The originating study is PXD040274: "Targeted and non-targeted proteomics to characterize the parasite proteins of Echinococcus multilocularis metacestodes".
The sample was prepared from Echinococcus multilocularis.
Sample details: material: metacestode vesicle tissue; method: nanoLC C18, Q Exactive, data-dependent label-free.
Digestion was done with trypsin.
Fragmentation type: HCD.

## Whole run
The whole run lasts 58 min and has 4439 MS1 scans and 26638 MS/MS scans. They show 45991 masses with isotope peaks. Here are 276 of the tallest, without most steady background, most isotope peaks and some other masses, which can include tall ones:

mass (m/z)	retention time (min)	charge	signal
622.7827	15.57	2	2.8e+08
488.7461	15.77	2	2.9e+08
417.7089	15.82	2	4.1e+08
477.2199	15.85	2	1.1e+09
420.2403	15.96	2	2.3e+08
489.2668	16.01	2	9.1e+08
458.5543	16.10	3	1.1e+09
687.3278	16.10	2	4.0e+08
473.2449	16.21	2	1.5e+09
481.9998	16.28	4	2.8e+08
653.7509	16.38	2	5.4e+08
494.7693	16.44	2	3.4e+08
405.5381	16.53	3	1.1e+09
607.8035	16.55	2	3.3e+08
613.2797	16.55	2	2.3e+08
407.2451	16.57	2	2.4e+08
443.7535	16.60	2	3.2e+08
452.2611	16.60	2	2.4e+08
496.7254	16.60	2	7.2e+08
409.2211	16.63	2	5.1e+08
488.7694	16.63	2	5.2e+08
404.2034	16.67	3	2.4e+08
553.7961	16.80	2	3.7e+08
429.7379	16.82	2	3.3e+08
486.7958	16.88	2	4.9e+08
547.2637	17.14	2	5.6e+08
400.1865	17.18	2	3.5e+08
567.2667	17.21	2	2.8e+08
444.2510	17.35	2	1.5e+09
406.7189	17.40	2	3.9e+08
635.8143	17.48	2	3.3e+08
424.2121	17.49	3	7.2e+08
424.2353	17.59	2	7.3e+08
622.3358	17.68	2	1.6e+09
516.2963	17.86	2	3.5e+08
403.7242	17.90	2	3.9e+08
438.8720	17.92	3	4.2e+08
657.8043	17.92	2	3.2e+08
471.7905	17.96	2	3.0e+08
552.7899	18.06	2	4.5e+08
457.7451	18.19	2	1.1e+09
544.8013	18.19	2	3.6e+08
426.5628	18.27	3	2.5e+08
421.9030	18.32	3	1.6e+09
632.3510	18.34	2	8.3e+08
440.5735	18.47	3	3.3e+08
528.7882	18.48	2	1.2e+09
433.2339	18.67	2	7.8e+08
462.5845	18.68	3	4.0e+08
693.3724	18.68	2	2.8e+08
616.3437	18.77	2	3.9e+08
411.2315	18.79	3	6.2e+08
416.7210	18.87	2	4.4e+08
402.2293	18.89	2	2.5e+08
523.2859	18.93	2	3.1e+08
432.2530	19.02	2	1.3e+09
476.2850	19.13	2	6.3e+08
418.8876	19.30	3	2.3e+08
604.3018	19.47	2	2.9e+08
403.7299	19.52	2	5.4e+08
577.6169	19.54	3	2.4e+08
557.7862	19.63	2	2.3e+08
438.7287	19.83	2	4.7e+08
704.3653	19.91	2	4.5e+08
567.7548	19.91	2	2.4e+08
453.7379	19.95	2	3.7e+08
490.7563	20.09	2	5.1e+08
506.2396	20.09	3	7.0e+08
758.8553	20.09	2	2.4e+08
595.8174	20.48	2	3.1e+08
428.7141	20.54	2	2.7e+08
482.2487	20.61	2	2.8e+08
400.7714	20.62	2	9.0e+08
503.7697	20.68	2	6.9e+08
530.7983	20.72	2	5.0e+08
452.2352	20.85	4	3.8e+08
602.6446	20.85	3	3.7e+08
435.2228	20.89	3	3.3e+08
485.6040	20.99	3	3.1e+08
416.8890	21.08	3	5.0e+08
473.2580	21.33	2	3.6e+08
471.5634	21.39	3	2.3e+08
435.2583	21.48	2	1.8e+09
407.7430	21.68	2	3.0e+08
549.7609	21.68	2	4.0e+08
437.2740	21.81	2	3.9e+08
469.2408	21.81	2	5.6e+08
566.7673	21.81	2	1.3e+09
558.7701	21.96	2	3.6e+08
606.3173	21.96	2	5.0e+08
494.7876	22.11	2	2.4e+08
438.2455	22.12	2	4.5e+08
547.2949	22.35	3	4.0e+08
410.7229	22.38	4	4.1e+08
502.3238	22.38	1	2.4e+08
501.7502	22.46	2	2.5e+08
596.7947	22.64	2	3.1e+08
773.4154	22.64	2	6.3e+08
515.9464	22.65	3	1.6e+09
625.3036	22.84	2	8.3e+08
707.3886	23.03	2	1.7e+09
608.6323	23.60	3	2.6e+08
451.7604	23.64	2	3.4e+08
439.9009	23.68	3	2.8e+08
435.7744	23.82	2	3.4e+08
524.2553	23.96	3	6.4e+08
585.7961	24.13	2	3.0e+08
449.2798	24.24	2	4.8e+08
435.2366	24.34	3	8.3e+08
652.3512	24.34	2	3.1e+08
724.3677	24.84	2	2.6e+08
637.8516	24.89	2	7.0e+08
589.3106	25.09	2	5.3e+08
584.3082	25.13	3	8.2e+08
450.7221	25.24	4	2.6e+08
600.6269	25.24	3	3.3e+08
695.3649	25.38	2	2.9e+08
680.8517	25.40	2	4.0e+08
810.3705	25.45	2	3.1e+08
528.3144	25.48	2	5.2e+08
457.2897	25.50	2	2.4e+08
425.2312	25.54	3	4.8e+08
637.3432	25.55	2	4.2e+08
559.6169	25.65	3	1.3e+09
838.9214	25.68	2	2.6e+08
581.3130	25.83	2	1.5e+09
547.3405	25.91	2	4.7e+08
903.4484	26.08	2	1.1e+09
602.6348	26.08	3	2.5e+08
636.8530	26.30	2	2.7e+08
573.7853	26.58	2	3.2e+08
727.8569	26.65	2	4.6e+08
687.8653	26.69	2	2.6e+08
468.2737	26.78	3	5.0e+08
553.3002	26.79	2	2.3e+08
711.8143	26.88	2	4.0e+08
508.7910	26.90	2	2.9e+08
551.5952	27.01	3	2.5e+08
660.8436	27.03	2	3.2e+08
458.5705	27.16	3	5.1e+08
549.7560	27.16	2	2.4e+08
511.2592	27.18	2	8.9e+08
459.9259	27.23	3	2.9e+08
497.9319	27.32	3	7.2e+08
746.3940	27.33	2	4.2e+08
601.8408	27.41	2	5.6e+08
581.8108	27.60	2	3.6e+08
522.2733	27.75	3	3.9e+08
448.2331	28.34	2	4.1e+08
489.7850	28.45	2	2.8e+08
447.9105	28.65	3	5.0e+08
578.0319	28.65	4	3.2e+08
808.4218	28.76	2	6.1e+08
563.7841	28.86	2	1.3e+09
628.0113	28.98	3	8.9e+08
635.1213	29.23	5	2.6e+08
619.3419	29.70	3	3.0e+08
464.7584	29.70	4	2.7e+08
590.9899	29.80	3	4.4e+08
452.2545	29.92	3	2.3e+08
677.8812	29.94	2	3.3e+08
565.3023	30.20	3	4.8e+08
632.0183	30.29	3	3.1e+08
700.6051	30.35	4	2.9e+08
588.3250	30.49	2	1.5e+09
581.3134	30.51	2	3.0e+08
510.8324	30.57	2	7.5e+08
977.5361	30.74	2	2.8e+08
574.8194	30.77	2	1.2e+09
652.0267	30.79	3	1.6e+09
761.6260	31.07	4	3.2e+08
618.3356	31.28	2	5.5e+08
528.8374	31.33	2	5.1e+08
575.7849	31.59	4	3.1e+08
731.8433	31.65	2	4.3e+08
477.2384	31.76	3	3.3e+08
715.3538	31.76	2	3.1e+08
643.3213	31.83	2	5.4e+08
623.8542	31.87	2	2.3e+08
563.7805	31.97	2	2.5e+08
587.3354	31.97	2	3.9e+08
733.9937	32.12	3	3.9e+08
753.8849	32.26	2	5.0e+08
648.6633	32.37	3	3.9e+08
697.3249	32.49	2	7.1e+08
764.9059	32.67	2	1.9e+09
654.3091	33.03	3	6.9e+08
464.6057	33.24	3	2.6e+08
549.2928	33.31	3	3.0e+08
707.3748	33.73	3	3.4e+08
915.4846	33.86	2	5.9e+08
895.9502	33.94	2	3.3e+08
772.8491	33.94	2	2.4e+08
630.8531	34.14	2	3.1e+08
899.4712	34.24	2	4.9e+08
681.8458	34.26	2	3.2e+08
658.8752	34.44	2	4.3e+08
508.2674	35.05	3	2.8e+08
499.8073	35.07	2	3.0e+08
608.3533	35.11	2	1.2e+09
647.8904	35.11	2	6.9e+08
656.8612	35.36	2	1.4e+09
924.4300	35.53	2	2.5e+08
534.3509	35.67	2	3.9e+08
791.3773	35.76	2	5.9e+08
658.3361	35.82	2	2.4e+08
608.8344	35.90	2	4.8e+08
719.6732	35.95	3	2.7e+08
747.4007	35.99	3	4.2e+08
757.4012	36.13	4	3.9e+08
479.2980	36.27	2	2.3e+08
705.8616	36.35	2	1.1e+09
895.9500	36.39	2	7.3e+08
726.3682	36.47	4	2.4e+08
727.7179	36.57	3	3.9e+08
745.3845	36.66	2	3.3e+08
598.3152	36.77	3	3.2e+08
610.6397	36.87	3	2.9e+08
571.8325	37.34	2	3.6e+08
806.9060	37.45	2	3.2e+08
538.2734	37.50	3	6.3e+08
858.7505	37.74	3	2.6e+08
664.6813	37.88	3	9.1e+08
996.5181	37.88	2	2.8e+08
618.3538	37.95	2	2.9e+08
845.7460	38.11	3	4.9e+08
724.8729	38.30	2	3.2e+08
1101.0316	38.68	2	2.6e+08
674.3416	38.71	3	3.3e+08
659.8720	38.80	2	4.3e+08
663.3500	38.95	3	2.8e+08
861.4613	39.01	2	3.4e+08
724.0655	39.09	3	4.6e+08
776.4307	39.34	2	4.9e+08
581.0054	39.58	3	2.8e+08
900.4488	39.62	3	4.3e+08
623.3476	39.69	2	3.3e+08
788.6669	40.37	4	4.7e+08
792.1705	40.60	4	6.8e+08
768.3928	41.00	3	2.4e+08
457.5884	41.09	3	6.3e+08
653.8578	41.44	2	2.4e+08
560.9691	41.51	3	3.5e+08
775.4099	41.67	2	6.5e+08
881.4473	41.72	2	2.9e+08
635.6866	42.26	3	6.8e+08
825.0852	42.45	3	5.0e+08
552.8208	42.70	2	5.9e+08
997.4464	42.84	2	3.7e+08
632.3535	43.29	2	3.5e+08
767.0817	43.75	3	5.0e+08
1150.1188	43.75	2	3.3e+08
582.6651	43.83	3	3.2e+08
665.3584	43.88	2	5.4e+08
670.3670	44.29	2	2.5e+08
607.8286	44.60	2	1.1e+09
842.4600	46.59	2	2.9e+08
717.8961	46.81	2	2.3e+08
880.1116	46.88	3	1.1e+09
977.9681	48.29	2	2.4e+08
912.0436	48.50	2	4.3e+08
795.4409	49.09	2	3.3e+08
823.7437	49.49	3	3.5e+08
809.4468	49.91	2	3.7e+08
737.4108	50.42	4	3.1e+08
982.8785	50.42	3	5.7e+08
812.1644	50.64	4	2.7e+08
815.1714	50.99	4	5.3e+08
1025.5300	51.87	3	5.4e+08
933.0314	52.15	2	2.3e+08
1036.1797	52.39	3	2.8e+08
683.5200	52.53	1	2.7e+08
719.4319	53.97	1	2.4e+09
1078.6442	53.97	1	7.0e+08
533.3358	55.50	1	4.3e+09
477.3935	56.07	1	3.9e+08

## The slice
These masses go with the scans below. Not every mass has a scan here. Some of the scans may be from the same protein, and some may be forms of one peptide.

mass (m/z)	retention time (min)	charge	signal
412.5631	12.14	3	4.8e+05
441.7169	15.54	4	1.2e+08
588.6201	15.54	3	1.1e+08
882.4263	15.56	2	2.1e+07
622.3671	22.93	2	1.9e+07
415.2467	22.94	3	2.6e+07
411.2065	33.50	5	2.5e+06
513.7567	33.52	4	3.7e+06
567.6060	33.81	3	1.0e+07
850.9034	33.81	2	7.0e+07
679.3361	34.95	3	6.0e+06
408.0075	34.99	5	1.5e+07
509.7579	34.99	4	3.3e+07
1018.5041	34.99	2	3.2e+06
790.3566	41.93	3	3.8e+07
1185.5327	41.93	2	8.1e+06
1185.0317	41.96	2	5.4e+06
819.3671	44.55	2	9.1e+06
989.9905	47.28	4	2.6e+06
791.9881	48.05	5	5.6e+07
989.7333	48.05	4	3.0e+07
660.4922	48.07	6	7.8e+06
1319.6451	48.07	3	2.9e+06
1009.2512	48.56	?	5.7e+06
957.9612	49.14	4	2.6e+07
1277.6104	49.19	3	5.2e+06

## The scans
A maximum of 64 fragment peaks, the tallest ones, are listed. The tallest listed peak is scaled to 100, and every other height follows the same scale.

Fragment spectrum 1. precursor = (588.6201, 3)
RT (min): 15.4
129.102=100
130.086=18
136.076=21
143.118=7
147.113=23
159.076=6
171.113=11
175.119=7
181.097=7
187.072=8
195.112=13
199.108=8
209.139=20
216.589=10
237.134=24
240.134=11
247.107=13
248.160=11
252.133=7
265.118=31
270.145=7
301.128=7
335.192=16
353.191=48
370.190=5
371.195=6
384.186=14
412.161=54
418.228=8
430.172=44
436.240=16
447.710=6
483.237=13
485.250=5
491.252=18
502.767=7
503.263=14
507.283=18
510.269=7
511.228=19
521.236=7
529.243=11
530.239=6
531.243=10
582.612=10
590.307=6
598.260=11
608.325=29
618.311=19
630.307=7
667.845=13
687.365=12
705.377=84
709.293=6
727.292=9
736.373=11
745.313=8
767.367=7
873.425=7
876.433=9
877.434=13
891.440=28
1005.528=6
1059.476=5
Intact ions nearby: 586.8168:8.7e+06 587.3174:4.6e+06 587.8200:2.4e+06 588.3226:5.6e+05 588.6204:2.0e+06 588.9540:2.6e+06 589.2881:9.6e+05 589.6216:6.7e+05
Sequence: EYHVSEKGEPTATSTK
Reliability: very strong
Other contenders: none found
Peaks accounted for: 129.102: y1-H2O | 705.377: y7 | 412.161: b3-H2O | 353.191: y7++ | 430.172: b3 | 265.118: a2 | 608.325: y6 | 891.440: y9 | 237.134: HV internal | 147.113: y1 | 136.076: imm. Y | 209.139: HV-CO internal | 618.311: y12++ | 511.228: b4-H2O | 491.252: y14+++ | 507.283: y5 | 130.086: y1-NH3 | 436.240: y4 | 335.192: y3 | 667.845: y13++ | 687.365: y7-H2O | 598.260: b5-H2O | 529.243: b4 | 171.113: PT-CO internal | 736.373: y14++ | 248.160: y2 | 582.612: precursor-H2O+++ | 187.072: GE internal | 199.108: PT internal | 418.228: y4-H2O | 745.313: b6 | 301.128: YH internal | 510.269: y10++ | 521.236: b9-H2O++ | 181.097: PT-H2O internal | 252.133: PTA-H2O internal | 270.145: PTA internal | 159.076: GE-CO internal | 371.195: PTAT internal | 530.239: b9++ | 590.307: y6-H2O | 1059.476: b9

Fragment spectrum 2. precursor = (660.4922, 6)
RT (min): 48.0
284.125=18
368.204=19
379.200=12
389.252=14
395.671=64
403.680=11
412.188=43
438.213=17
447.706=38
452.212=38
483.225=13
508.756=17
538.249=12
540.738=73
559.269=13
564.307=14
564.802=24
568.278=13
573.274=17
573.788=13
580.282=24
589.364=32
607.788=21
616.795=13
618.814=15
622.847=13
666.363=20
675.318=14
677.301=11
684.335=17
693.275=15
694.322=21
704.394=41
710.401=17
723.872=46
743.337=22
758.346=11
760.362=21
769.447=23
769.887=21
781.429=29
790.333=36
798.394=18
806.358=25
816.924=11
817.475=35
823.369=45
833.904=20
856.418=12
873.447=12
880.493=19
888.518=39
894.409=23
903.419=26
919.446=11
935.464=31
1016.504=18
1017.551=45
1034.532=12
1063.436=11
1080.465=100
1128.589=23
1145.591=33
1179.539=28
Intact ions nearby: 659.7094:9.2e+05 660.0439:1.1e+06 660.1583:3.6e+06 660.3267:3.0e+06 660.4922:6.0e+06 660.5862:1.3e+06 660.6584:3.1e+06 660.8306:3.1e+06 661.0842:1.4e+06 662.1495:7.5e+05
Sequence: NPRPDNEAADVPPEVDHDILESVDSVQEAIDSLNKK picked at isotope +2
Reliability: very strong
Other contenders: none found
Peaks accounted for: 1080.465: b10 | 540.738: b10++ | 723.872: y13++ | 823.369: b7 | 1017.551: y9 | 412.188: b7++ | 704.394: y6 | 888.518: y8 | 447.706: b8++ | 817.475: y7 | 589.364: y5 | 1179.539: b11 | 564.802: y10-NH3++ | 580.282: b5 | 894.409: b8 | 1128.589: y10-NH3 | 743.337: b14-NH3++ | 694.322: b6 | 666.363: y12++ | 368.204: b3 | 564.307: y10-H2O++ | 389.252: y3 | 483.225: b9++ | 622.847: y11++ | 538.249: PPEVD internal | 816.924: y15++ | 1063.436: b10-NH3 | 677.301: b6-NH3 | 403.680: b7-NH3++

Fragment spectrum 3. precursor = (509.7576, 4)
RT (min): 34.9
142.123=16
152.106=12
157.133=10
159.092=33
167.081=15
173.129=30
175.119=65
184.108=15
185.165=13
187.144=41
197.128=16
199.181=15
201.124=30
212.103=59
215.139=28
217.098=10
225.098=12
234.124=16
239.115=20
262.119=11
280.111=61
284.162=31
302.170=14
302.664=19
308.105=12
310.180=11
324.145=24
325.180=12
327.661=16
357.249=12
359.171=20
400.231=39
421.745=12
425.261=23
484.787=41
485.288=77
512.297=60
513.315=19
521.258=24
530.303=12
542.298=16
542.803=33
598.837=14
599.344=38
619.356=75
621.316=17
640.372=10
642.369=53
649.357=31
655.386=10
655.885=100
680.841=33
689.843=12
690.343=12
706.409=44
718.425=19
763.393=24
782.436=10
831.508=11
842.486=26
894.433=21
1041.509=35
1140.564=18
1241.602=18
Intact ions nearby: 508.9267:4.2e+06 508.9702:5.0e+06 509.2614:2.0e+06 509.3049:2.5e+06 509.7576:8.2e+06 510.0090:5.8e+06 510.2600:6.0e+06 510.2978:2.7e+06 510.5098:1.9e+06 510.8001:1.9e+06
Sequence: IPNFWHTVFMNHSHLR
Reliability: very strong
Other contenders: none found
Peaks accounted for: 175.119: y1 | 512.297: y4 | 1041.509: y8 | 159.092: imm. W | 680.841: y11-H2O++ | 649.357: y5 | 763.393: y6 | 521.258: y8++ | 425.261: y3 | 894.433: y7 | 359.171: PNF internal | 1140.564: y9 | 1241.602: y10 | 621.316: y10++ | 690.343: y11++ isotope | 325.180: y5++ | 689.843: y11++

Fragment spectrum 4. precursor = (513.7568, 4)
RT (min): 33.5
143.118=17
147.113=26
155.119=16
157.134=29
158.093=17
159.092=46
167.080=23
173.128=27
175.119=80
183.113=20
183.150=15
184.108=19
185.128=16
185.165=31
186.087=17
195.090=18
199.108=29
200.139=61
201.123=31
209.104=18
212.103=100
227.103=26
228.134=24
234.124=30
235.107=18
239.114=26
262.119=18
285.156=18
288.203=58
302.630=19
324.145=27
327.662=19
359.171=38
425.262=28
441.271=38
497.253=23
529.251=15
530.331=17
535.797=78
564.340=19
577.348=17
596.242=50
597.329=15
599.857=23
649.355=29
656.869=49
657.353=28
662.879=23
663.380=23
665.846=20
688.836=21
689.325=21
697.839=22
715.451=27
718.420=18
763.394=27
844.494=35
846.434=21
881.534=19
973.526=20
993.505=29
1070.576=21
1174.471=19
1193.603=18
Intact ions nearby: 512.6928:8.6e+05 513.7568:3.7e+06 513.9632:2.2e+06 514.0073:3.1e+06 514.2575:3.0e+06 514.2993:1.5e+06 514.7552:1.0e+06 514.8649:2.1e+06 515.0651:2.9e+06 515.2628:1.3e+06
Against scan 3, the neutral mass is about 16.00 Da heavier. Recurring here: scan 3's y1, y3, y5 and y6. Moved by the same mass, divided by the ion's charge: that scan's y8++ to 529.251, y11++ to 697.839.
Sequence: IPNFWHTVFM(+15.99)NHSHLR
Reliability: strong
Other contenders: none found
Peaks accounted for: 175.119: y1 | 288.203: y2 | 159.092: imm. W | 359.171: PNF internal | 649.355: y5 | 993.505: y8-CH4SO | 425.262: y3 | 763.394: y6 | 497.253: y8-CH4SO++ | 697.839: y11++ | 688.836: y11-H2O++ | 846.434: y7-CH4SO | 689.325: y11-NH3++ | 665.846: y11-CH4SO++ | 158.093: y1-NH3 | 529.251: y8++ | 183.150: a2

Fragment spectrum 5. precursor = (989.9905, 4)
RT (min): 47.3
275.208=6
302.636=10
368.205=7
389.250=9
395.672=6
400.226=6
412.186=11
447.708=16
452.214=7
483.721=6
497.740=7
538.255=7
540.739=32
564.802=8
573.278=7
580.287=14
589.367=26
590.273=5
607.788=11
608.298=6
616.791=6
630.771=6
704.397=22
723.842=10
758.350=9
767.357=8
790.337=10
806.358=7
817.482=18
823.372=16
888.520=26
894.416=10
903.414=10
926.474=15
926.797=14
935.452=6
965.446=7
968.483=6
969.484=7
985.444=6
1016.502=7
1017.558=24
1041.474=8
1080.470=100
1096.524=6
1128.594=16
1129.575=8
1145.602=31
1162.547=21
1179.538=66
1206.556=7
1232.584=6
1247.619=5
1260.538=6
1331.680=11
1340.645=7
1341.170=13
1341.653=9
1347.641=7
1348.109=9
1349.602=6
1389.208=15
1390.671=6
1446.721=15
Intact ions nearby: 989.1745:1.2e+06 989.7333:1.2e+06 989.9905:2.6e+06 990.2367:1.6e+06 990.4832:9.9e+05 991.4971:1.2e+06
Sequence: NPRPDNEAADVPPEVDHDILESVDSVQEAIDSLNKK picked at isotope +1
Reliability: very strong
Other contenders: none found
Peaks accounted for: 1080.470: b10 | 1179.538: b11 | 540.739: b10++ | 1145.602: y10 | 589.367: y5 | 888.520: y8 | 1017.558: y9 | 704.397: y6 | 1162.547: b21++ | 817.482: y7 | 823.372: b7 | 1128.594: y10-NH3 | 447.708: b8++ | 1389.208: y25++ | 926.474: y25+++ | 1446.721: y13 | 580.287: b5 | 1331.680: y24-H2O++ | 412.186: b7++ | 894.416: b8 | 1348.109: b25-NH3++ | 389.250: y3 | 1041.474: b19++ | 564.802: y10-NH3++ | 965.446: b9 | 1347.641: b25-H2O++ | 368.205: b3 | 538.255: PPEVD internal | 275.208: y2 | 590.273: b11++

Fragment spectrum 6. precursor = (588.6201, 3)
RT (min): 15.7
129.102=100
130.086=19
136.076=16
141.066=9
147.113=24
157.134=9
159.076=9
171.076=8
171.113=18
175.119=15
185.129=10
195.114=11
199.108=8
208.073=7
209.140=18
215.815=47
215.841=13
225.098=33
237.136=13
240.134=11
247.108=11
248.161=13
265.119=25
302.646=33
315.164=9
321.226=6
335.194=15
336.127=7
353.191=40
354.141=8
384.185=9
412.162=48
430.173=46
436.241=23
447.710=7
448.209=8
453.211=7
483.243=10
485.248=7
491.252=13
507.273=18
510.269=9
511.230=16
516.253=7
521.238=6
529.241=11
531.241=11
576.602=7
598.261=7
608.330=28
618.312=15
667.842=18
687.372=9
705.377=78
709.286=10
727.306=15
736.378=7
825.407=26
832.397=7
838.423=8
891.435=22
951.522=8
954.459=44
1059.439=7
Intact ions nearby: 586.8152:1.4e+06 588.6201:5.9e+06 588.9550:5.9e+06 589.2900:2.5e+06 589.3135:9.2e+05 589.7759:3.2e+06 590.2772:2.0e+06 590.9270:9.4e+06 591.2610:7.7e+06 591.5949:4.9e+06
Same precursor as scan 1 and at about the same time. The peaks in common include scan 1's y7, y7++, y9, y10++, y12++, y13++, y14++ and y14+++.
Sequence: EYHVSEKGEPTATSTK
Reliability: very strong
Other contenders: none found
Peaks accounted for: 129.102: y1-H2O | 705.377: y7 | 412.162: b3-H2O | 430.173: b3 | 353.191: y7++ | 608.330: y6 | 265.119: b4++ | 147.113: y1 | 436.241: y4 | 891.435: y9 | 130.086: y1-NH3 | 171.113: PT-CO internal | 209.140: HV-CO internal | 507.273: y5 | 667.842: y13++ | 511.230: b4-H2O | 136.076: imm. Y | 618.312: y12++ | 335.194: y3 | 727.306: b6-H2O | 248.161: y2 | 237.136: HV internal | 491.252: y14+++ | 529.241: b4 | 687.372: y7-H2O | 315.164: EKG internal | 510.269: y10++ | 199.108: PT internal | 736.378: y14++ | 598.261: b5-H2O | 453.211: HVSE internal | 521.238: b9-H2O++

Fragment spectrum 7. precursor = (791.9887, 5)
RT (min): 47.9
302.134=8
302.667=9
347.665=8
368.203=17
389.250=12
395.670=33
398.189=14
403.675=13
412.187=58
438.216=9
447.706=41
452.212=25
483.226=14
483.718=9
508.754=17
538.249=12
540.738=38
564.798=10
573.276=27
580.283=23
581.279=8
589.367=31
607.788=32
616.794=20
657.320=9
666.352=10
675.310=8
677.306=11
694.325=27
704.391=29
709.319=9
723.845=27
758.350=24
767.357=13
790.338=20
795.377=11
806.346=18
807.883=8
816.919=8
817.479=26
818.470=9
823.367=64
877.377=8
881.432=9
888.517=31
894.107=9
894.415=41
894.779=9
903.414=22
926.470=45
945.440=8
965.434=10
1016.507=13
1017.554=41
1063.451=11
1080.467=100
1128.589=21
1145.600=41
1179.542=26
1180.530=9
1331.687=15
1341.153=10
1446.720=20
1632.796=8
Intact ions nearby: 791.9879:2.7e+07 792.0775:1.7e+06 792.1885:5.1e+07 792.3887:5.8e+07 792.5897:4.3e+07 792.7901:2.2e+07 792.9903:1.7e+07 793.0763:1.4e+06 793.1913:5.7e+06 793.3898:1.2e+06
Sequence: NPRPDNEAADVPPEVDHDILESVDSVQEAIDSLNKK
Reliability: very strong
Other contenders: none found
Peaks accounted for: 1080.467: b10 | 823.367: b7 | 412.187: b7++ | 926.470: y25+++ | 1145.600: y10 | 1017.554: y9 | 894.415: b8 | 447.706: b8++ | 540.738: b10++ | 589.367: y5 | 888.517: y8 | 704.391: y6 | 694.325: b6 | 817.479: y7 | 1179.542: b11 | 580.283: b5 | 1128.589: y10-NH3 | 1446.720: y13 | 806.346: b7-NH3 | 368.203: b3 | 1331.687: y24-H2O++ | 483.226: b9++ | 403.675: b7-NH3++ | 538.249: PPEVD internal | 389.250: y3 | 1063.451: b10-NH3 | 677.306: b6-NH3 | 795.377: a7 | 965.434: b9 | 564.798: y10-NH3++ | 666.352: y12++ | 894.107: y24+++ | 881.432: y16++ | 675.310: PPEVDH internal | 302.134: SVD internal | 816.919: y15++ | 877.377: b8-NH3 | 347.665: b6++

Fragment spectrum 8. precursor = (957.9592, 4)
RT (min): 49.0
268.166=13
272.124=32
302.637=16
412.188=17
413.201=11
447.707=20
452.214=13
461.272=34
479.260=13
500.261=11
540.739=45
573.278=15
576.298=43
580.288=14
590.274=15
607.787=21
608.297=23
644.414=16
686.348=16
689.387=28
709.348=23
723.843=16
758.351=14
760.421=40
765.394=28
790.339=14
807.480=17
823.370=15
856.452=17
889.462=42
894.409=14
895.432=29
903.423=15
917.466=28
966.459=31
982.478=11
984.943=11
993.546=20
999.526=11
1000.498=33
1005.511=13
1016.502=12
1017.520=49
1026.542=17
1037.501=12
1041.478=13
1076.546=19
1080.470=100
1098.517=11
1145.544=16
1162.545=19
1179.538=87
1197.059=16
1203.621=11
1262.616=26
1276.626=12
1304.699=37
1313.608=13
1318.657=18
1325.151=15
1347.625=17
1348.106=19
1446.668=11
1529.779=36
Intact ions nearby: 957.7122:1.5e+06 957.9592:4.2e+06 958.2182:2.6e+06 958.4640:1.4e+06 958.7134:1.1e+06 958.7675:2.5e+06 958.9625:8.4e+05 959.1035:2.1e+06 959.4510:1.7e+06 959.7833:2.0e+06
Sequence: NPRPDNEAADVPPEVDHDILESVDSVQEAIDSLNK picked at isotope +1
Reliability: very strong
Other contenders: none found
Peaks accounted for: 1080.470: b10 | 1179.538: b11 | 1017.520: y9 | 540.739: b10++ | 576.298: y5 | 889.462: y8 | 760.421: y7 | 461.272: y4 | 1000.498: y9-NH3 | 272.124: EAA internal | 689.387: y6 | 447.707: b8++ | 1348.106: b25-NH3++ | 1162.545: b21++ | 1318.657: y12 | 412.188: b7++ | 1347.625: b25-H2O++ | 1197.059: b22-H2O++ | 823.370: b7 | 590.274: b11++ | 1325.151: y24++ | 894.409: b8 | 580.288: b5 | 1041.478: b19++ | 479.260: HDIL internal | 1276.626: y23++ | 984.943: b18++ | 500.261: y9-H2O++ | 1203.621: y11

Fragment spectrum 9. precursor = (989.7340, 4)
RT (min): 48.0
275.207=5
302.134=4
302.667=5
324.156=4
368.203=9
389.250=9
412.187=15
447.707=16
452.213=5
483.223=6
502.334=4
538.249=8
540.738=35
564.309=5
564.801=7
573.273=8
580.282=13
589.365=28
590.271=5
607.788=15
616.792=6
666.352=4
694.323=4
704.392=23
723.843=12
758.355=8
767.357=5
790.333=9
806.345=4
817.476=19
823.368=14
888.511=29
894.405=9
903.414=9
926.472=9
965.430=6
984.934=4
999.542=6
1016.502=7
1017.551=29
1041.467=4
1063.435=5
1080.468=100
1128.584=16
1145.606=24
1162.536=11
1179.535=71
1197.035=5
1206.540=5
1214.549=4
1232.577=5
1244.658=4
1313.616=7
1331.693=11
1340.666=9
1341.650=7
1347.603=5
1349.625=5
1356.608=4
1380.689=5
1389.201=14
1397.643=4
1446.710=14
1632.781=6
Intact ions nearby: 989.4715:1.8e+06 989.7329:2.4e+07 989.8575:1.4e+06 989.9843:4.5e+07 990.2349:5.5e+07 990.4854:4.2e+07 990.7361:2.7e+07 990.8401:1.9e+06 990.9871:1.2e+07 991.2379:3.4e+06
Same neutral mass as scan 7, at another charge and at about the same time. The peaks in common include that scan's y3, y5, y6, y7, y8, y9, y10 and y25+++.
Sequence: NPRPDNEAADVPPEVDHDILESVDSVQEAIDSLNKK
Reliability: very strong
Other contenders: none found
Peaks accounted for: 1080.468: b10 | 1179.535: b11 | 540.738: b10++ | 1017.551: y9 | 888.511: y8 | 589.365: y5 | 1145.606: y10 | 704.392: y6 | 817.476: y7 | 447.707: b8++ | 1128.584: y10-NH3 | 412.187: b7++ | 1389.201: y25++ | 823.368: b7 | 580.282: b5 | 1162.536: b21++ | 389.250: y3 | 894.405: b8 | 926.472: y25+++ | 1340.666: y24++ | 368.203: b3 | 538.249: PPEVD internal | 564.801: y10-NH3++ | 999.542: y9-H2O | 483.223: b9++ | 1347.603: b25-H2O++ | 590.271: b11++ | 1063.435: b10-NH3 | 564.309: y10-H2O++ | 275.207: y2 | 1380.689: y25-NH3++ | 806.345: b7-NH3 | 694.323: b6 | 1041.467: b19++ | 1397.643: b26-NH3++ | 324.156: PPE internal | 1356.608: b25++ | 984.934: b18++ | 302.134: SVD internal | 502.334: y4

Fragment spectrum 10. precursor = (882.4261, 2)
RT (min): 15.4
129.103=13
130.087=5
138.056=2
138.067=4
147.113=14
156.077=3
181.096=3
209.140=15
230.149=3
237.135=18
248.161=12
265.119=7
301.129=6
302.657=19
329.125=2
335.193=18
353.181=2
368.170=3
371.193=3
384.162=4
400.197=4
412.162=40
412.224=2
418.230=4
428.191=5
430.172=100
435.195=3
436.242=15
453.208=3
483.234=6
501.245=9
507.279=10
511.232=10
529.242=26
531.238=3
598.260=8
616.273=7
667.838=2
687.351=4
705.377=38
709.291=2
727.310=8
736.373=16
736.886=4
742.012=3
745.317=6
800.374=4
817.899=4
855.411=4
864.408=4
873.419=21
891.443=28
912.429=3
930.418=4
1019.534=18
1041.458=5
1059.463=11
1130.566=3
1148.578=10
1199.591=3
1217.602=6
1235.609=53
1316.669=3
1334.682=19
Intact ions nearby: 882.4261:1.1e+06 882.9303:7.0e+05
Same neutral mass as scan 1, at another charge and at about the same time. The peaks in common include that scan's y2, y3, y4, y5, y7, y9, y13++ and y14++.
Sequence: EYHVSEKGEPTATSTK
Reliability: very strong
Other contenders: none found
Peaks accounted for: 430.172: b3 | 1235.609: y12 | 412.162: b3-H2O | 705.377: y7 | 891.443: y9 | 529.242: b4 | 873.419: b7 | 1334.682: y13 | 1019.534: y10 | 237.135: HV internal | 335.193: y3 | 736.373: y14++ | 436.242: y4 | 209.140: HV-CO internal | 147.113: y1 | 129.103: y1-H2O | 248.161: y2 | 1059.463: b9 | 507.279: y5 | 1148.578: y11 | 511.232: b4-H2O | 501.245: a4 | 727.310: b6-H2O | 598.260: b5-H2O | 616.273: b5 | 265.119: a2 | 301.129: YH internal | 1217.602: y12-H2O | 745.317: b6 | 1041.458: b9-H2O | 130.087: y1-NH3 | 418.230: y4-H2O | 855.411: b7-H2O | 817.899: y15++ | 930.418: b8 | 800.374: b15-H2O++ | 400.197: YHV internal | 1130.566: y11-H2O | 371.193: PTAT internal | 912.429: b8-H2O | 453.208: HVSE internal | 1316.669: y13-H2O | 230.149: y2-H2O | 667.838: y13++

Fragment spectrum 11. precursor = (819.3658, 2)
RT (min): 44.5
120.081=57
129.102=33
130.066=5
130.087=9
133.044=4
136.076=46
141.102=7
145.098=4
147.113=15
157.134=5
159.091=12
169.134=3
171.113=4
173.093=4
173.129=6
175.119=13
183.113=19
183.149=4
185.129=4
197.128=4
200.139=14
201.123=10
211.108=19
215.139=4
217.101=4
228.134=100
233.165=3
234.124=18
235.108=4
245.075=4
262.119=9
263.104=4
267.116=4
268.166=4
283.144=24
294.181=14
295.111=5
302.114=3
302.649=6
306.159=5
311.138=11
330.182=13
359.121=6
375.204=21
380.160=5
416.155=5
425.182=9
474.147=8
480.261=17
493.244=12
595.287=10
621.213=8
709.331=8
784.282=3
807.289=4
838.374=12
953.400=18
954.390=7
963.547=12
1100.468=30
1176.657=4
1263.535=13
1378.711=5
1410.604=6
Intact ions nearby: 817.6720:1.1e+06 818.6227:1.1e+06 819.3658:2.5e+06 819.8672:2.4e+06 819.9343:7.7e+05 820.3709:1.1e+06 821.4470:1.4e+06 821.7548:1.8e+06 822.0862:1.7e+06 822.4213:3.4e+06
Sequence: INFYFDENDWFK
Reliability: very strong
Other contenders: none found
Peaks accounted for: 228.134: b2 | 120.081: imm. F | 136.076: imm. Y | 129.102: y1-H2O | 1100.468: y8 | 283.144: FY-CO internal | 375.204: b3 | 211.108: b2-NH3 | 953.400: y7 | 234.124: NF-CO internal | 480.261: y3 | 147.113: y1 | 294.181: y2 | 200.139: a2 | 1263.535: y9 | 159.091: imm. W | 838.374: y6 | 311.138: FY internal | 595.287: y4 | 130.087: y1-NH3 | 262.119: NF internal | 425.182: NFY internal | 709.331: y5 | 474.147: DEND internal | 1410.604: y10 | 359.121: DEN internal | 416.155: NDW internal | 263.104: FD internal | 235.108: FD-CO internal | 302.114: DW internal

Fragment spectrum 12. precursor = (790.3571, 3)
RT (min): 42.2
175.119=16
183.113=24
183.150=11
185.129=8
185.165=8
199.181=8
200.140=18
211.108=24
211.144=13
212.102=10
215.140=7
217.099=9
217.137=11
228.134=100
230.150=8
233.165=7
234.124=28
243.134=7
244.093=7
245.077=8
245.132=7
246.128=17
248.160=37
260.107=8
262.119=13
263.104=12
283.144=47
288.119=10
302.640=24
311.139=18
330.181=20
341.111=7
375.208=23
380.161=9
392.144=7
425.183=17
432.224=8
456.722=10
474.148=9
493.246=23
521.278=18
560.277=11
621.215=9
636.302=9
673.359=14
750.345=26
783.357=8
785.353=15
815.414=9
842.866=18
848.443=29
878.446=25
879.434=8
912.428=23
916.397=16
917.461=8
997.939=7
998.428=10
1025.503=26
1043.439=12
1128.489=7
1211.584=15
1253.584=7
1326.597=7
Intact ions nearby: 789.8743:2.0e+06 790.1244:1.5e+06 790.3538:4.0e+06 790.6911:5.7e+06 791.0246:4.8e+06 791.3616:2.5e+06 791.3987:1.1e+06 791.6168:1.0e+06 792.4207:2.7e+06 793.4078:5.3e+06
Relative to scan 11, the neutral mass is about 731.33 Da heavier. Recurring here: that scan's b2 and b3. Moved by the same mass: scan 11's y1 to 878.446 (y7 here), y2 to 1025.503 (y8 here), y3 to 1211.584 (y9 here), y4 to 1326.597 (y10 here).
Sequence: INFYFDENDWFKNDC(+57.02)ITK
Reliability: very strong
Other contenders: none found
Peaks accounted for: 228.134: b2 | 283.144: FY-CO internal | 248.160: y2 | 234.124: NF-CO internal | 1025.503: y8 | 750.345: y6 | 878.446: y7 | 211.108: b2-NH3 | 375.208: b3 | 842.866: y13++ | 200.140: a2 | 521.278: y4 | 311.139: FY internal | 425.183: NFY internal | 916.397: y14++ | 785.353: y12++ | 1211.584: y9 | 262.119: NF internal | 263.104: FD internal | 1043.439: b8 | 474.148: DEND internal | 636.302: y5 | 245.077: DE internal | 230.150: y2-H2O | 1326.597: y10 | 215.140: IT internal | 392.144: FDE internal | 1128.489: y17++ | 997.939: y15++ | 244.093: EN internal

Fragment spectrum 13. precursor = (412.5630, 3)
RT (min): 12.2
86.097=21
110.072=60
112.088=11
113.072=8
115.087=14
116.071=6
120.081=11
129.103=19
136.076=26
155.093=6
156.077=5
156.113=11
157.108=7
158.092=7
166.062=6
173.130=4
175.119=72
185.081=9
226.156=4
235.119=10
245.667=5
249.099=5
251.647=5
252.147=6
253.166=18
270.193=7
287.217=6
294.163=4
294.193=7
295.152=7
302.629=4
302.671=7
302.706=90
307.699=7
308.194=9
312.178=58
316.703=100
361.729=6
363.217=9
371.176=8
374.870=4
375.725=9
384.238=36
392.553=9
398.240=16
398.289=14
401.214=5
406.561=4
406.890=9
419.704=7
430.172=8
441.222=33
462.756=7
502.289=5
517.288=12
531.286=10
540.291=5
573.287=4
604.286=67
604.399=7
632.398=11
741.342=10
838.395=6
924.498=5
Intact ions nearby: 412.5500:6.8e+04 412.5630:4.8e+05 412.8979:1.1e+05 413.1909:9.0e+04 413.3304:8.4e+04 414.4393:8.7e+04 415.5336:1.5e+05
Sequence: LRKPHYEHR
Reliability: very strong
Other contenders: none found
Peaks accounted for: 316.703: b5++ | 175.119: y1 | 604.286: y4 | 110.072: imm. H | 312.178: y2 | 441.222: y3 | 136.076: imm. Y | 86.097: imm. L/I | 253.166: b2-NH3 | 398.240: b6++ | 398.289: b3 | 112.088: imm. R-NH3 | 632.398: b5 | 235.119: PH internal | 741.342: y5 | 531.286: b8++ | 363.217: KPH internal | 308.194: b5-NH3++ | 406.890: precursor-NH3+++ | 430.172: HYE internal | 371.176: y5++ | 270.193: b2 | 295.152: y2-NH3 | 307.699: b5-H2O++ | 419.704: y6++ | 158.092: y1-NH3 | 462.756: b7++ | 157.108: y1-H2O | 838.395: y6 | 924.498: b7 | 374.870: y8+++ | 226.156: KP internal | 406.561: precursor-H2O+++

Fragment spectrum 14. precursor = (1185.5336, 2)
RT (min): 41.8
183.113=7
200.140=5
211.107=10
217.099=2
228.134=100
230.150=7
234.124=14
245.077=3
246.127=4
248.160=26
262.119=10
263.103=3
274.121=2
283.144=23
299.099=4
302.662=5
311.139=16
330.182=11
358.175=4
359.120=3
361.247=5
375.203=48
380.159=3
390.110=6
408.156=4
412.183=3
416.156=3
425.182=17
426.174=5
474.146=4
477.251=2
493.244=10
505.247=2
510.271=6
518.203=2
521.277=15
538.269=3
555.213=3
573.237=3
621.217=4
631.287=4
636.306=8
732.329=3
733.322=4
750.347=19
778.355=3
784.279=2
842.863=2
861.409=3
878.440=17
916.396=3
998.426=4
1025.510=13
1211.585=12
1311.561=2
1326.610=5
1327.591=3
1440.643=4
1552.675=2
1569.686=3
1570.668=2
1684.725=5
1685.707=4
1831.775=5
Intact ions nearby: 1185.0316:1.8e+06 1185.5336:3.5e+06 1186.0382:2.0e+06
Sequence: INFYFDENDWFKNDC(+57.02)ITK picked at isotope +1
Reliability: very strong
Other contenders: none found
Peaks accounted for: 228.134: b2 | 375.203: b3 | 248.160: y2 | 283.144: FY-CO internal | 750.347: y6 | 425.182: NFY internal | 878.440: y7 | 311.139: FY internal | 521.277: y4 | 234.124: NF-CO internal | 1025.510: y8 | 1211.585: y9 | 262.119: NF internal | 211.107: b2-NH3 | 636.306: y5 | 230.150: y2-H2O | 390.110: NDC(+57.02) internal | 510.271: a4 | 1326.610: y10 | 1831.775: y14 | 361.247: y3 | 1684.725: y13 | 200.140: a2 | 358.175: b3-NH3 | 1440.643: y11 | 474.146: DEND internal | 733.322: y6-NH3 | 246.127: C(+57.02)I-CO internal | 861.409: y7-NH3 | 538.269: b4 | 263.103: FD internal | 416.156: NDW internal | 573.237: FYFD internal | 732.329: y6-H2O | 359.120: DEN internal | 1569.686: y12 | 245.077: DE internal | 916.396: y14++ | 1552.675: y12-NH3 | 842.863: y13++ | 518.203: KNDC(+57.02) internal | 274.121: C(+57.02)I internal

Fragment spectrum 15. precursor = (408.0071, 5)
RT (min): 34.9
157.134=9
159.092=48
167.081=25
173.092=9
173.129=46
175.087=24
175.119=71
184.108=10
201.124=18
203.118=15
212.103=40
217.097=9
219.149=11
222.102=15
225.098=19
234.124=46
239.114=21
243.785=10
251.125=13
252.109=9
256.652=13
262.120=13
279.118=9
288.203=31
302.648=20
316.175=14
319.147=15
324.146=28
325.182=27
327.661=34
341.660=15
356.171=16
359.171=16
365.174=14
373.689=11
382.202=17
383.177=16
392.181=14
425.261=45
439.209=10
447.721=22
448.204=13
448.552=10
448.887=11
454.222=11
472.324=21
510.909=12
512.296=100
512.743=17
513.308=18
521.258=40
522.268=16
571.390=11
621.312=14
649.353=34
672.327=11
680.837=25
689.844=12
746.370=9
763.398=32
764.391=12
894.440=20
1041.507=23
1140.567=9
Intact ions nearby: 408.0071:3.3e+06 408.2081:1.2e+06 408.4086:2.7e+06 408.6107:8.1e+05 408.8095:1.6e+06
The same neutral mass as scan 3, in a different charge state and at about the same time. The peaks in common include that scan's y5, y6, y7, y8, y8++, y9, y10++ and y11++.
Sequence: IPNFWHTVFMNHSHLR
Reliability: very strong
Other contenders: none found
Peaks accounted for: 512.296: y4 | 175.119: y1 | 159.092: imm. W | 173.129: TV-CO internal | 234.124: NF-CO internal | 425.261: y3 | 212.103: PN internal | 521.258: y8++ | 649.353: y5 | 763.398: y6 | 288.203: y2 | 324.146: WH internal | 325.182: b3 | 680.837: y11-H2O++ | 1041.507: y8 | 447.721: y7++ | 239.114: HT internal | 894.440: y7 | 225.098: HS internal | 201.124: TV internal | 512.743: y8-NH3++ | 382.202: y6++ | 359.171: PNF internal | 316.175: y5-H2O++ | 621.312: y10++ | 256.652: y4++ | 262.120: NF internal | 689.844: y11++ | 373.689: y6-NH3++ | 184.108: PN-CO internal | 439.209: y7-NH3++ | 279.118: FM internal | 252.109: NH internal | 1140.567: y9 | 746.370: y6-NH3

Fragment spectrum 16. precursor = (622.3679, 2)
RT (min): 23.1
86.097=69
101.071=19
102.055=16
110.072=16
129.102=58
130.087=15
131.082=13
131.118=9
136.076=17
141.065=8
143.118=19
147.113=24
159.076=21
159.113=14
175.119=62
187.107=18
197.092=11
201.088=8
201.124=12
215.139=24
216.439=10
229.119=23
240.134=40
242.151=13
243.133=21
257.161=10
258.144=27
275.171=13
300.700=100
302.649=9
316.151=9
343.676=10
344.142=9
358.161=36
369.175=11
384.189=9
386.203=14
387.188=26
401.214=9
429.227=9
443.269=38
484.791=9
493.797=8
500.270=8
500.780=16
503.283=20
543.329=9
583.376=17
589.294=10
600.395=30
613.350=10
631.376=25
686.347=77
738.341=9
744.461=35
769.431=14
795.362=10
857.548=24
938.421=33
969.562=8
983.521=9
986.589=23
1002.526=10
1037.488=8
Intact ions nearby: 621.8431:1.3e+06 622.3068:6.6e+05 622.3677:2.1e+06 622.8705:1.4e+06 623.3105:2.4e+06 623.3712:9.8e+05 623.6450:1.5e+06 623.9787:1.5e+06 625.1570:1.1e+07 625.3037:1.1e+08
Sequence: ASVEILKVEQK
Reliability: very strong
Other contenders: none found
Peaks accounted for: 86.097: imm. L/I | 129.102: y1-H2O | 240.134: b3-H2O | 744.461: y6 | 258.144: b3 | 387.188: b4 | 631.376: y5 | 147.113: y1 | 857.548: y7 | 986.589: y8 | 159.076: b2 | 503.283: y4 | 101.071: imm. Q | 102.055: imm. E | 130.087: y1-NH3 | 386.203: y3-H2O | 131.082: a2 | 275.171: y2 | 369.175: b4-H2O | 613.350: b6 | 257.161: y2-H2O | 316.151: SVE internal | 484.791: y8-H2O++ | 543.329: y9++ | 493.797: y8++ | 969.562: b9 | 141.065: b2-H2O | 500.270: b5

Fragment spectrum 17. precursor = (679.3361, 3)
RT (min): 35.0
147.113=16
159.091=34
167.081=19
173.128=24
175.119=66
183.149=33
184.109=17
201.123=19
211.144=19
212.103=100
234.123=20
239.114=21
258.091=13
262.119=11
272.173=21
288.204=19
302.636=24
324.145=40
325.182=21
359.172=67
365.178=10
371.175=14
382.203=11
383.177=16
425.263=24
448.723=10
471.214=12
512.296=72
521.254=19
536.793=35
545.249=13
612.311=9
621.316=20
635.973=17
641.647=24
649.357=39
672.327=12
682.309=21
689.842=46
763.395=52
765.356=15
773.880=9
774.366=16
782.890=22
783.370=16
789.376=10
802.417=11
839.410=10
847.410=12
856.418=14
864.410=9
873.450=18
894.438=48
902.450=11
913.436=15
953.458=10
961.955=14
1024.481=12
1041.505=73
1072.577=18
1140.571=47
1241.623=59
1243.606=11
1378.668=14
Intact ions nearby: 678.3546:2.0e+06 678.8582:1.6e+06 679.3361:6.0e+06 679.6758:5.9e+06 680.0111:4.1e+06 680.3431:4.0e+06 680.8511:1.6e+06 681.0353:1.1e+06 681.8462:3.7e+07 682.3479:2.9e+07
The same neutral mass as scan 15, at another charge and at about the same time. The peaks in common include that scan's y6, y6++, y7, y8, y8++, y9, y10++ and y11++.
Sequence: IPNFWHTVFMNHSHLR
Reliability: strong
Other contenders: none found
Peaks accounted for: 212.103: PN internal | 1041.505: y8 | 512.296: y4 | 359.172: PNF internal | 175.119: y1 | 1241.623: y10 | 763.395: y6 | 894.438: y7 | 1140.571: y9 | 689.842: y11++ | 324.145: WH internal | 649.357: y5 | 159.091: imm. W | 183.149: a2 | 425.263: y3 | 641.647: y15+++ | 173.128: TV-CO internal | 782.890: y12++ | 239.114: HT internal | 325.182: b3 | 682.309: PNFWH internal | 234.123: NF-CO internal | 621.316: y10++ | 288.204: y2 | 201.123: TV internal | 521.254: y8++ | 211.144: b2 | 184.109: PN-CO internal | 774.366: y12-NH3++ | 913.436: y14++ | 856.418: y13++ | 961.955: y15++ | 1378.668: y11 | 545.249: PNFW internal | 471.214: FWH internal | 847.410: y13-H2O++ | 1024.481: y8-NH3 | 382.203: y6++ | 262.119: NF internal | 953.458: y15-NH3++ | 448.723: b7++ | 773.880: y12-H2O++ | 612.311: y10-H2O++

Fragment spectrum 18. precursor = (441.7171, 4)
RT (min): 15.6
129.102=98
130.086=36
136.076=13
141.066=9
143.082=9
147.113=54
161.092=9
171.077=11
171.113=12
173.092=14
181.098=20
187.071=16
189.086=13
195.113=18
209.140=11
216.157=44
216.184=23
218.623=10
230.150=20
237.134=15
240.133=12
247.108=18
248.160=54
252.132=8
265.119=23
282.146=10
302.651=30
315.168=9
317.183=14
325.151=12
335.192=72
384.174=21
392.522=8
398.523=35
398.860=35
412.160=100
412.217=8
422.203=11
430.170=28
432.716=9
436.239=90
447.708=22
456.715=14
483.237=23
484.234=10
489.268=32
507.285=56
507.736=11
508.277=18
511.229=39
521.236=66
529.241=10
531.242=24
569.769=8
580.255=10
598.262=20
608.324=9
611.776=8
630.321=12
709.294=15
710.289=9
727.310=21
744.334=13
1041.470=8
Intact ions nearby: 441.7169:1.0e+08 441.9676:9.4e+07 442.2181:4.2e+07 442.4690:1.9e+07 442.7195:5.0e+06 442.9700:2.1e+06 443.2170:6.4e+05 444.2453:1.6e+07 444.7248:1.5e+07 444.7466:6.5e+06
The same neutral mass as scan 1, in a different charge state and at about the same time. The peaks in common include that scan's b3, b4, y1, y2, y3, y4 and y6.
Sequence: EYHVSEKGEPTATSTK
Reliability: very strong
Other contenders: none found
Peaks accounted for: 412.160: b3-H2O | 129.102: y1-H2O | 436.239: y4 | 335.192: y3 | 521.236: b9-H2O++ | 147.113: y1 | 248.160: y2 | 511.229: b4-H2O | 130.086: y1-NH3 | 489.268: y5-H2O | 430.170: b3 | 727.310: b6-H2O | 598.262: b5-H2O | 230.150: y2-H2O | 187.071: GE internal | 237.134: HV internal | 173.092: TA internal | 317.183: y3-H2O | 456.715: b8-H2O++ | 136.076: imm. Y | 189.086: TS internal | 209.140: HV-CO internal | 171.077: TS-H2O internal | 529.241: b4 | 218.623: y4++ | 161.092: TS-CO internal | 315.168: EKG internal | 608.324: y6 | 412.217: KGEP internal | 1041.470: b9-H2O | 569.769: b10-H2O++

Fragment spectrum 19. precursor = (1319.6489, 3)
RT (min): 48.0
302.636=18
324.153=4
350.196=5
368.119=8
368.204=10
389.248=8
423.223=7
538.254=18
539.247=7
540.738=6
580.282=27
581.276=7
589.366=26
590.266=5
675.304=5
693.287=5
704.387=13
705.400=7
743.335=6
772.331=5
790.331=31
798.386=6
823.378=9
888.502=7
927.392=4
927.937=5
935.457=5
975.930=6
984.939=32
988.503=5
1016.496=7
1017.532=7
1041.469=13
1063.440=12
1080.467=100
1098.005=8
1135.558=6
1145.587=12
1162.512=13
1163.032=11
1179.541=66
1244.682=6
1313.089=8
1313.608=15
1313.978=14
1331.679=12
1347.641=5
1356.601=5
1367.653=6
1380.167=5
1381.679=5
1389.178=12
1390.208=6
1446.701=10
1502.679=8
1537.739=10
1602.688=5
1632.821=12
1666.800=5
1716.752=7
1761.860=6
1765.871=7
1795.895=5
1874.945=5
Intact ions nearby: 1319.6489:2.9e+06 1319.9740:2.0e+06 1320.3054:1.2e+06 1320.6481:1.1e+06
Sequence: NPRPDNEAADVPPEVDHDILESVDSVQEAIDSLNKK picked at isotope +1
Reliability: strong
Other contenders: none found
Peaks accounted for: 1080.467: b10 | 1179.541: b11 | 984.939: b18++ | 580.282: b5 | 589.366: y5 | 1313.608: precursor-NH3+++ | 704.387: y6 | 1041.469: b19++ | 1162.512: b11-NH3 | 1331.679: y24-H2O++ | 1632.821: y15 | 1389.178: y25++ | 1063.440: b10-NH3 | 1145.587: y10 | 1446.701: y13 | 368.204: b3 | 823.378: b7 | 1313.089: b24++ | 389.248: y3 | 368.119: DHD internal | 1502.679: b14 | 1098.005: b20++ | 1017.532: y9 | 888.502: y8 | 581.276: b11-H2O++ | 1716.752: b16 | 540.738: b10++ | 743.335: b14-NH3++ | 975.930: b18-H2O++ | 1244.682: y11 | 1761.860: y16 | 675.304: PPEVDH internal | 1874.945: y17 | 350.196: b3-H2O | 1356.601: b25++ | 1347.641: b25-H2O++ | 590.266: b11++ | 1380.167: y25-H2O++ | 324.153: PPE internal

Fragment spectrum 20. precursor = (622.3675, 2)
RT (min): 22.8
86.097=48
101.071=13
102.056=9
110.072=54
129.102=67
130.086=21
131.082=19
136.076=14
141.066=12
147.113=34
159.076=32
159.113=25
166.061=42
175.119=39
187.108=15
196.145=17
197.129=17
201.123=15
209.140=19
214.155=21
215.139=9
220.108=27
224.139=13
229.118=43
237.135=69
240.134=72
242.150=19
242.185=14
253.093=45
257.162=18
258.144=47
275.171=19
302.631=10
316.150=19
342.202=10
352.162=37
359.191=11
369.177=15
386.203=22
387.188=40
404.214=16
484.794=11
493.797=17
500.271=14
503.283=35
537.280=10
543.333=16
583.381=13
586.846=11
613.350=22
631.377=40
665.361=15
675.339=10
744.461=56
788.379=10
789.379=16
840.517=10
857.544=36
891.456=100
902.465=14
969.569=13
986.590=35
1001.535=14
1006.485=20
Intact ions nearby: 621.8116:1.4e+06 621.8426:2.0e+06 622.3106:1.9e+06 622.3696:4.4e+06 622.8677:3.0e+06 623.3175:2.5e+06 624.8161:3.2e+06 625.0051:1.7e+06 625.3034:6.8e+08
Same precursor as scan 16 and at about the same time. Recurring here: scan 16's y2, y4, y5, y6, y7, y8, y8++ and y9++.
Sequence: ASVEILKVEQK
Reliability: very strong
Other contenders: none found
Peaks accounted for: 240.134: b3-H2O | 129.102: y1-H2O | 744.461: y6 | 86.097: imm. L/I | 258.144: b3 | 229.118: VE internal | 387.188: b4 | 631.377: y5 | 857.544: y7 | 986.590: y8 | 503.283: y4 | 147.113: y1 | 159.076: b2 | 159.113: SV-CO internal | 386.203: y3-H2O | 613.350: b6 | 130.086: y1-NH3 | 275.171: y2 | 316.150: SVE internal | 131.082: a2 | 257.162: y2-H2O | 493.797: y8++ | 543.333: y9++ | 404.214: y3 | 201.123: VE-CO internal | 187.108: SV internal | 369.177: b4-H2O | 242.185: LK internal | 500.271: b5 | 969.569: b9 | 101.071: imm. Q | 141.066: b2-H2O | 484.794: y8-H2O++ | 586.846: y10++ | 359.191: a4 | 840.517: b8 | 342.202: VEI internal | 102.056: imm. E
Probably co-isolated: VHDPEFLTER [z=2] - 175.119: y1 | 237.135: b2 | 352.162: b3 | 665.361: y5 | 891.456: y7 | 1006.485: y8

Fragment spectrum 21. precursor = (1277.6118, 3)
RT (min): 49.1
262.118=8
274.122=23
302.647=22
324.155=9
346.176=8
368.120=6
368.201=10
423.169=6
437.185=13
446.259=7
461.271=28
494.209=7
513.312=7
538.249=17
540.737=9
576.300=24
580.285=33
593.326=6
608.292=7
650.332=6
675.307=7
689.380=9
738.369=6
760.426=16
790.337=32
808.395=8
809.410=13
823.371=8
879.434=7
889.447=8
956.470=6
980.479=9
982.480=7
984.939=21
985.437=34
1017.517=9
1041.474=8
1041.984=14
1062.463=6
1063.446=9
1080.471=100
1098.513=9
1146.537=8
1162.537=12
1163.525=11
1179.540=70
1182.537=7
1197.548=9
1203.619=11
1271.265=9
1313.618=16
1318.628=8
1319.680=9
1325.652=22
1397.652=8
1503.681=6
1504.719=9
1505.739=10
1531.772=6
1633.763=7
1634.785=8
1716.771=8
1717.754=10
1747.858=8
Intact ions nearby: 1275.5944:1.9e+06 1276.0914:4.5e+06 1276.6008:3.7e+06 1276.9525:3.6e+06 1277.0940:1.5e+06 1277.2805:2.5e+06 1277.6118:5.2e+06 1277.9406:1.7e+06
Sequence: NPRPDNEAADVPPEVDHDILESVDSVQEAIDSLNK picked at isotope +3
Reliability: very strong
Other contenders: none found
Peaks accounted for: 1080.471: b10 | 1179.540: b11 | 985.437: b18++ isotope | 580.285: b5 | 461.271: y4 | 576.300: y5 | 984.939: b18++ | 538.249: PPEVD internal | 760.426: y7 | 1041.984: b19++ isotope | 1162.537: b21++ | 1203.619: y11 | 368.201: b3 | 324.155: PPE internal | 540.737: b10++ | 1017.517: y9 | 689.380: y6 | 1504.719: y14 | 1063.446: b10-NH3 | 1197.548: b22-NH3++ | 1397.652: b26-NH3++ | 1041.474: b19++ | 1716.771: b16 | 823.371: b7 | 889.447: y8 | 808.395: y15-H2O++ | 1318.628: y12 | 675.307: PPEVDH internal | 1633.763: y15 | 368.120: DHD internal | 1062.463: b10-H2O

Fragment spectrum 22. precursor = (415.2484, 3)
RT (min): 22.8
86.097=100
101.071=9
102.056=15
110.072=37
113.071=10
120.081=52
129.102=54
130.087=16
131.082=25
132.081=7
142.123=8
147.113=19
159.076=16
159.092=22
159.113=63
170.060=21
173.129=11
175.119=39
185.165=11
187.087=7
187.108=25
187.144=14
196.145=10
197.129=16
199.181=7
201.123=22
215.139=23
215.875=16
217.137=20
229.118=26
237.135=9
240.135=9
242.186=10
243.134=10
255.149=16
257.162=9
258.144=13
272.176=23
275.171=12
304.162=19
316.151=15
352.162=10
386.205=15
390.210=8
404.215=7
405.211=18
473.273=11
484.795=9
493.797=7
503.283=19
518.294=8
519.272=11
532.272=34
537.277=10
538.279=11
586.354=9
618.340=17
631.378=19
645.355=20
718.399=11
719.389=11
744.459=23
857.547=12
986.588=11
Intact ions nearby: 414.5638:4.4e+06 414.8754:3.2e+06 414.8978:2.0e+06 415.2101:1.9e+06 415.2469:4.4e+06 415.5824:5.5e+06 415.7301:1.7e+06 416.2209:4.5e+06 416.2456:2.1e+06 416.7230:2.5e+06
The same neutral mass as scan 16, in a different charge state and at about the same time. The peaks in common include that scan's y1, y2, y4, y5, y6, y7, y8 and y8++.
Sequence: ASVEILKVEQK
Reliability: very strong
Other contenders: none found
Peaks accounted for: 86.097: imm. L/I | 129.102: y1-H2O | 131.082: a2 | 744.459: y6 | 631.378: y5 | 147.113: y1 | 503.283: y4 | 130.087: y1-NH3 | 159.076: b2 | 316.151: SVE internal | 386.205: y3-H2O | 102.056: imm. E | 258.144: b3 | 857.547: y7 | 275.171: y2 | 986.588: y8 | 484.795: y8-H2O++ | 240.135: b3-H2O | 257.162: y2-H2O | 101.071: imm. Q | 493.797: y8++ | 404.215: y3

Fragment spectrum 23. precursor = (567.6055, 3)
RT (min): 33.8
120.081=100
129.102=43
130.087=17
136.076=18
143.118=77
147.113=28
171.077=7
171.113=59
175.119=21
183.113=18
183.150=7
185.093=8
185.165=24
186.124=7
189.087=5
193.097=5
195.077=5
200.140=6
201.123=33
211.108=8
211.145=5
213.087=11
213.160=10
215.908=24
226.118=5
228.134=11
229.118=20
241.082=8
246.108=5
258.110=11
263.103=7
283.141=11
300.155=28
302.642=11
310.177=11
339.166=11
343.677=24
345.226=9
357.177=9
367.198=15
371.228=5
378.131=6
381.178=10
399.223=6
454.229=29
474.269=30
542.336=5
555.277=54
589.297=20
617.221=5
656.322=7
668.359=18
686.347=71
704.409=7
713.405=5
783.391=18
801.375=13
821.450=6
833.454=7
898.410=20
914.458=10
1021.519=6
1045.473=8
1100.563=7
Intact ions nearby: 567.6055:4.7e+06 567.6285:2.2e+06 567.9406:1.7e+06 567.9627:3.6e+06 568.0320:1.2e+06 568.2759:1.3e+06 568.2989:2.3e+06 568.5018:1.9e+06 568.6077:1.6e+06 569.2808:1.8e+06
Sequence: AVEVQEFDDITSGYK
Reliability: very strong
Other contenders: none found
Peaks accounted for: 120.081: imm. F | 143.118: a2 | 171.113: b2 | 555.277: y5 | 129.102: y1-H2O | 201.123: VE-CO internal | 454.229: y4 | 147.113: y1 | 300.155: b3 | 898.410: y8 | 229.118: VE internal | 668.359: y6 | 783.391: y7 | 136.076: imm. Y | 130.087: y1-NH3 | 367.198: y3 | 258.110: QE internal | 228.134: VQ internal | 339.166: EVQ-H2O internal | 310.177: y2 | 357.177: EVQ internal | 211.108: VE-H2O internal | 1045.473: y9 | 263.103: FD internal | 656.322: b6 | 171.077: TS-H2O internal | 399.223: b4 | 378.131: FDD internal | 200.140: VQ-CO internal | 189.087: TS internal | 371.228: a4 | 246.108: TSG internal

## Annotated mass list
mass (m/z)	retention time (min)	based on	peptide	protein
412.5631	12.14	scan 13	LRKPHYEHR	Phosphatase 2a inhibitor i2pp2a (A0A068XZ08)
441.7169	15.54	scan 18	EYHVSEKGEPTATSTK	Phosphatase 2a inhibitor i2pp2a (A0A068XZ08)
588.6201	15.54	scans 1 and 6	EYHVSEKGEPTATSTK	Phosphatase 2a inhibitor i2pp2a (A0A068XZ08)
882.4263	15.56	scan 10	EYHVSEKGEPTATSTK	Phosphatase 2a inhibitor i2pp2a (A0A068XZ08)
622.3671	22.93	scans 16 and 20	ASVEILKVEQK	Phosphatase 2a inhibitor i2pp2a (A0A068XZ08)
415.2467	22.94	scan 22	ASVEILKVEQK	Phosphatase 2a inhibitor i2pp2a (A0A068XZ08)
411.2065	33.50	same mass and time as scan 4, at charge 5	IPNFWHTVFM(+15.99)NHSHLR	Phosphatase 2a inhibitor i2pp2a (A0A068XZ08)
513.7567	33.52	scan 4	IPNFWHTVFM(+15.99)NHSHLR	Phosphatase 2a inhibitor i2pp2a (A0A068XZ08)
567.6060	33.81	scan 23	AVEVQEFDDITSGYK	Phosphatase 2a inhibitor i2pp2a (A0A068XZ08)
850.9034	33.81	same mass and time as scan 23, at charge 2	AVEVQEFDDITSGYK	Phosphatase 2a inhibitor i2pp2a (A0A068XZ08)
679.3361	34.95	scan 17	IPNFWHTVFMNHSHLR	Phosphatase 2a inhibitor i2pp2a (A0A068XZ08)
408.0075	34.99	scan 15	IPNFWHTVFMNHSHLR	Phosphatase 2a inhibitor i2pp2a (A0A068XZ08)
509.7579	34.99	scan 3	IPNFWHTVFMNHSHLR	Phosphatase 2a inhibitor i2pp2a (A0A068XZ08)
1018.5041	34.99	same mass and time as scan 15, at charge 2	IPNFWHTVFMNHSHLR	Phosphatase 2a inhibitor i2pp2a (A0A068XZ08)
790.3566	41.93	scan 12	INFYFDENDWFKNDC(+57.02)ITK	Phosphatase 2a inhibitor i2pp2a (A0A068XZ08)
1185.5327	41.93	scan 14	INFYFDENDWFKNDC(+57.02)ITK picked at isotope +1	Phosphatase 2a inhibitor i2pp2a (A0A068XZ08)
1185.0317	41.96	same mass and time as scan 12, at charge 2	INFYFDENDWFKNDC(+57.02)ITK	Phosphatase 2a inhibitor i2pp2a (A0A068XZ08)
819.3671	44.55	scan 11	INFYFDENDWFK	Phosphatase 2a inhibitor i2pp2a (A0A068XZ08)
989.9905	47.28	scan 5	NPRPDNEAADVPPEVDHDILESVDSVQEAIDSLNKK picked at isotope +1	Phosphatase 2a inhibitor i2pp2a (A0A068XZ08)
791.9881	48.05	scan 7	NPRPDNEAADVPPEVDHDILESVDSVQEAIDSLNKK	Phosphatase 2a inhibitor i2pp2a (A0A068XZ08)
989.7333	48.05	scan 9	NPRPDNEAADVPPEVDHDILESVDSVQEAIDSLNKK	Phosphatase 2a inhibitor i2pp2a (A0A068XZ08)
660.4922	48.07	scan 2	NPRPDNEAADVPPEVDHDILESVDSVQEAIDSLNKK picked at isotope +2	Phosphatase 2a inhibitor i2pp2a (A0A068XZ08)
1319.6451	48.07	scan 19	NPRPDNEAADVPPEVDHDILESVDSVQEAIDSLNKK picked at isotope +1	Phosphatase 2a inhibitor i2pp2a (A0A068XZ08)
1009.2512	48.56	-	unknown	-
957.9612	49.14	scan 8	NPRPDNEAADVPPEVDHDILESVDSVQEAIDSLNK picked at isotope +1	Phosphatase 2a inhibitor i2pp2a (A0A068XZ08)
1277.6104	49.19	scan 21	NPRPDNEAADVPPEVDHDILESVDSVQEAIDSLNK picked at isotope +3	Phosphatase 2a inhibitor i2pp2a (A0A068XZ08)

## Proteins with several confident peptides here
- Scans 1, 2, 3, 4, 5, 6, 7, 8, 9, 10, 11, 12, 13, 14, 15, 16, 17, 18, 19, 20, 21, 22 and 23: 9 peptides of Phosphatase 2a inhibitor i2pp2a (EmuJ_000465500, A0A068XZ08). These scans cover residues 46-92, 96-104, 111-126 and 142-190 of its 300 residues.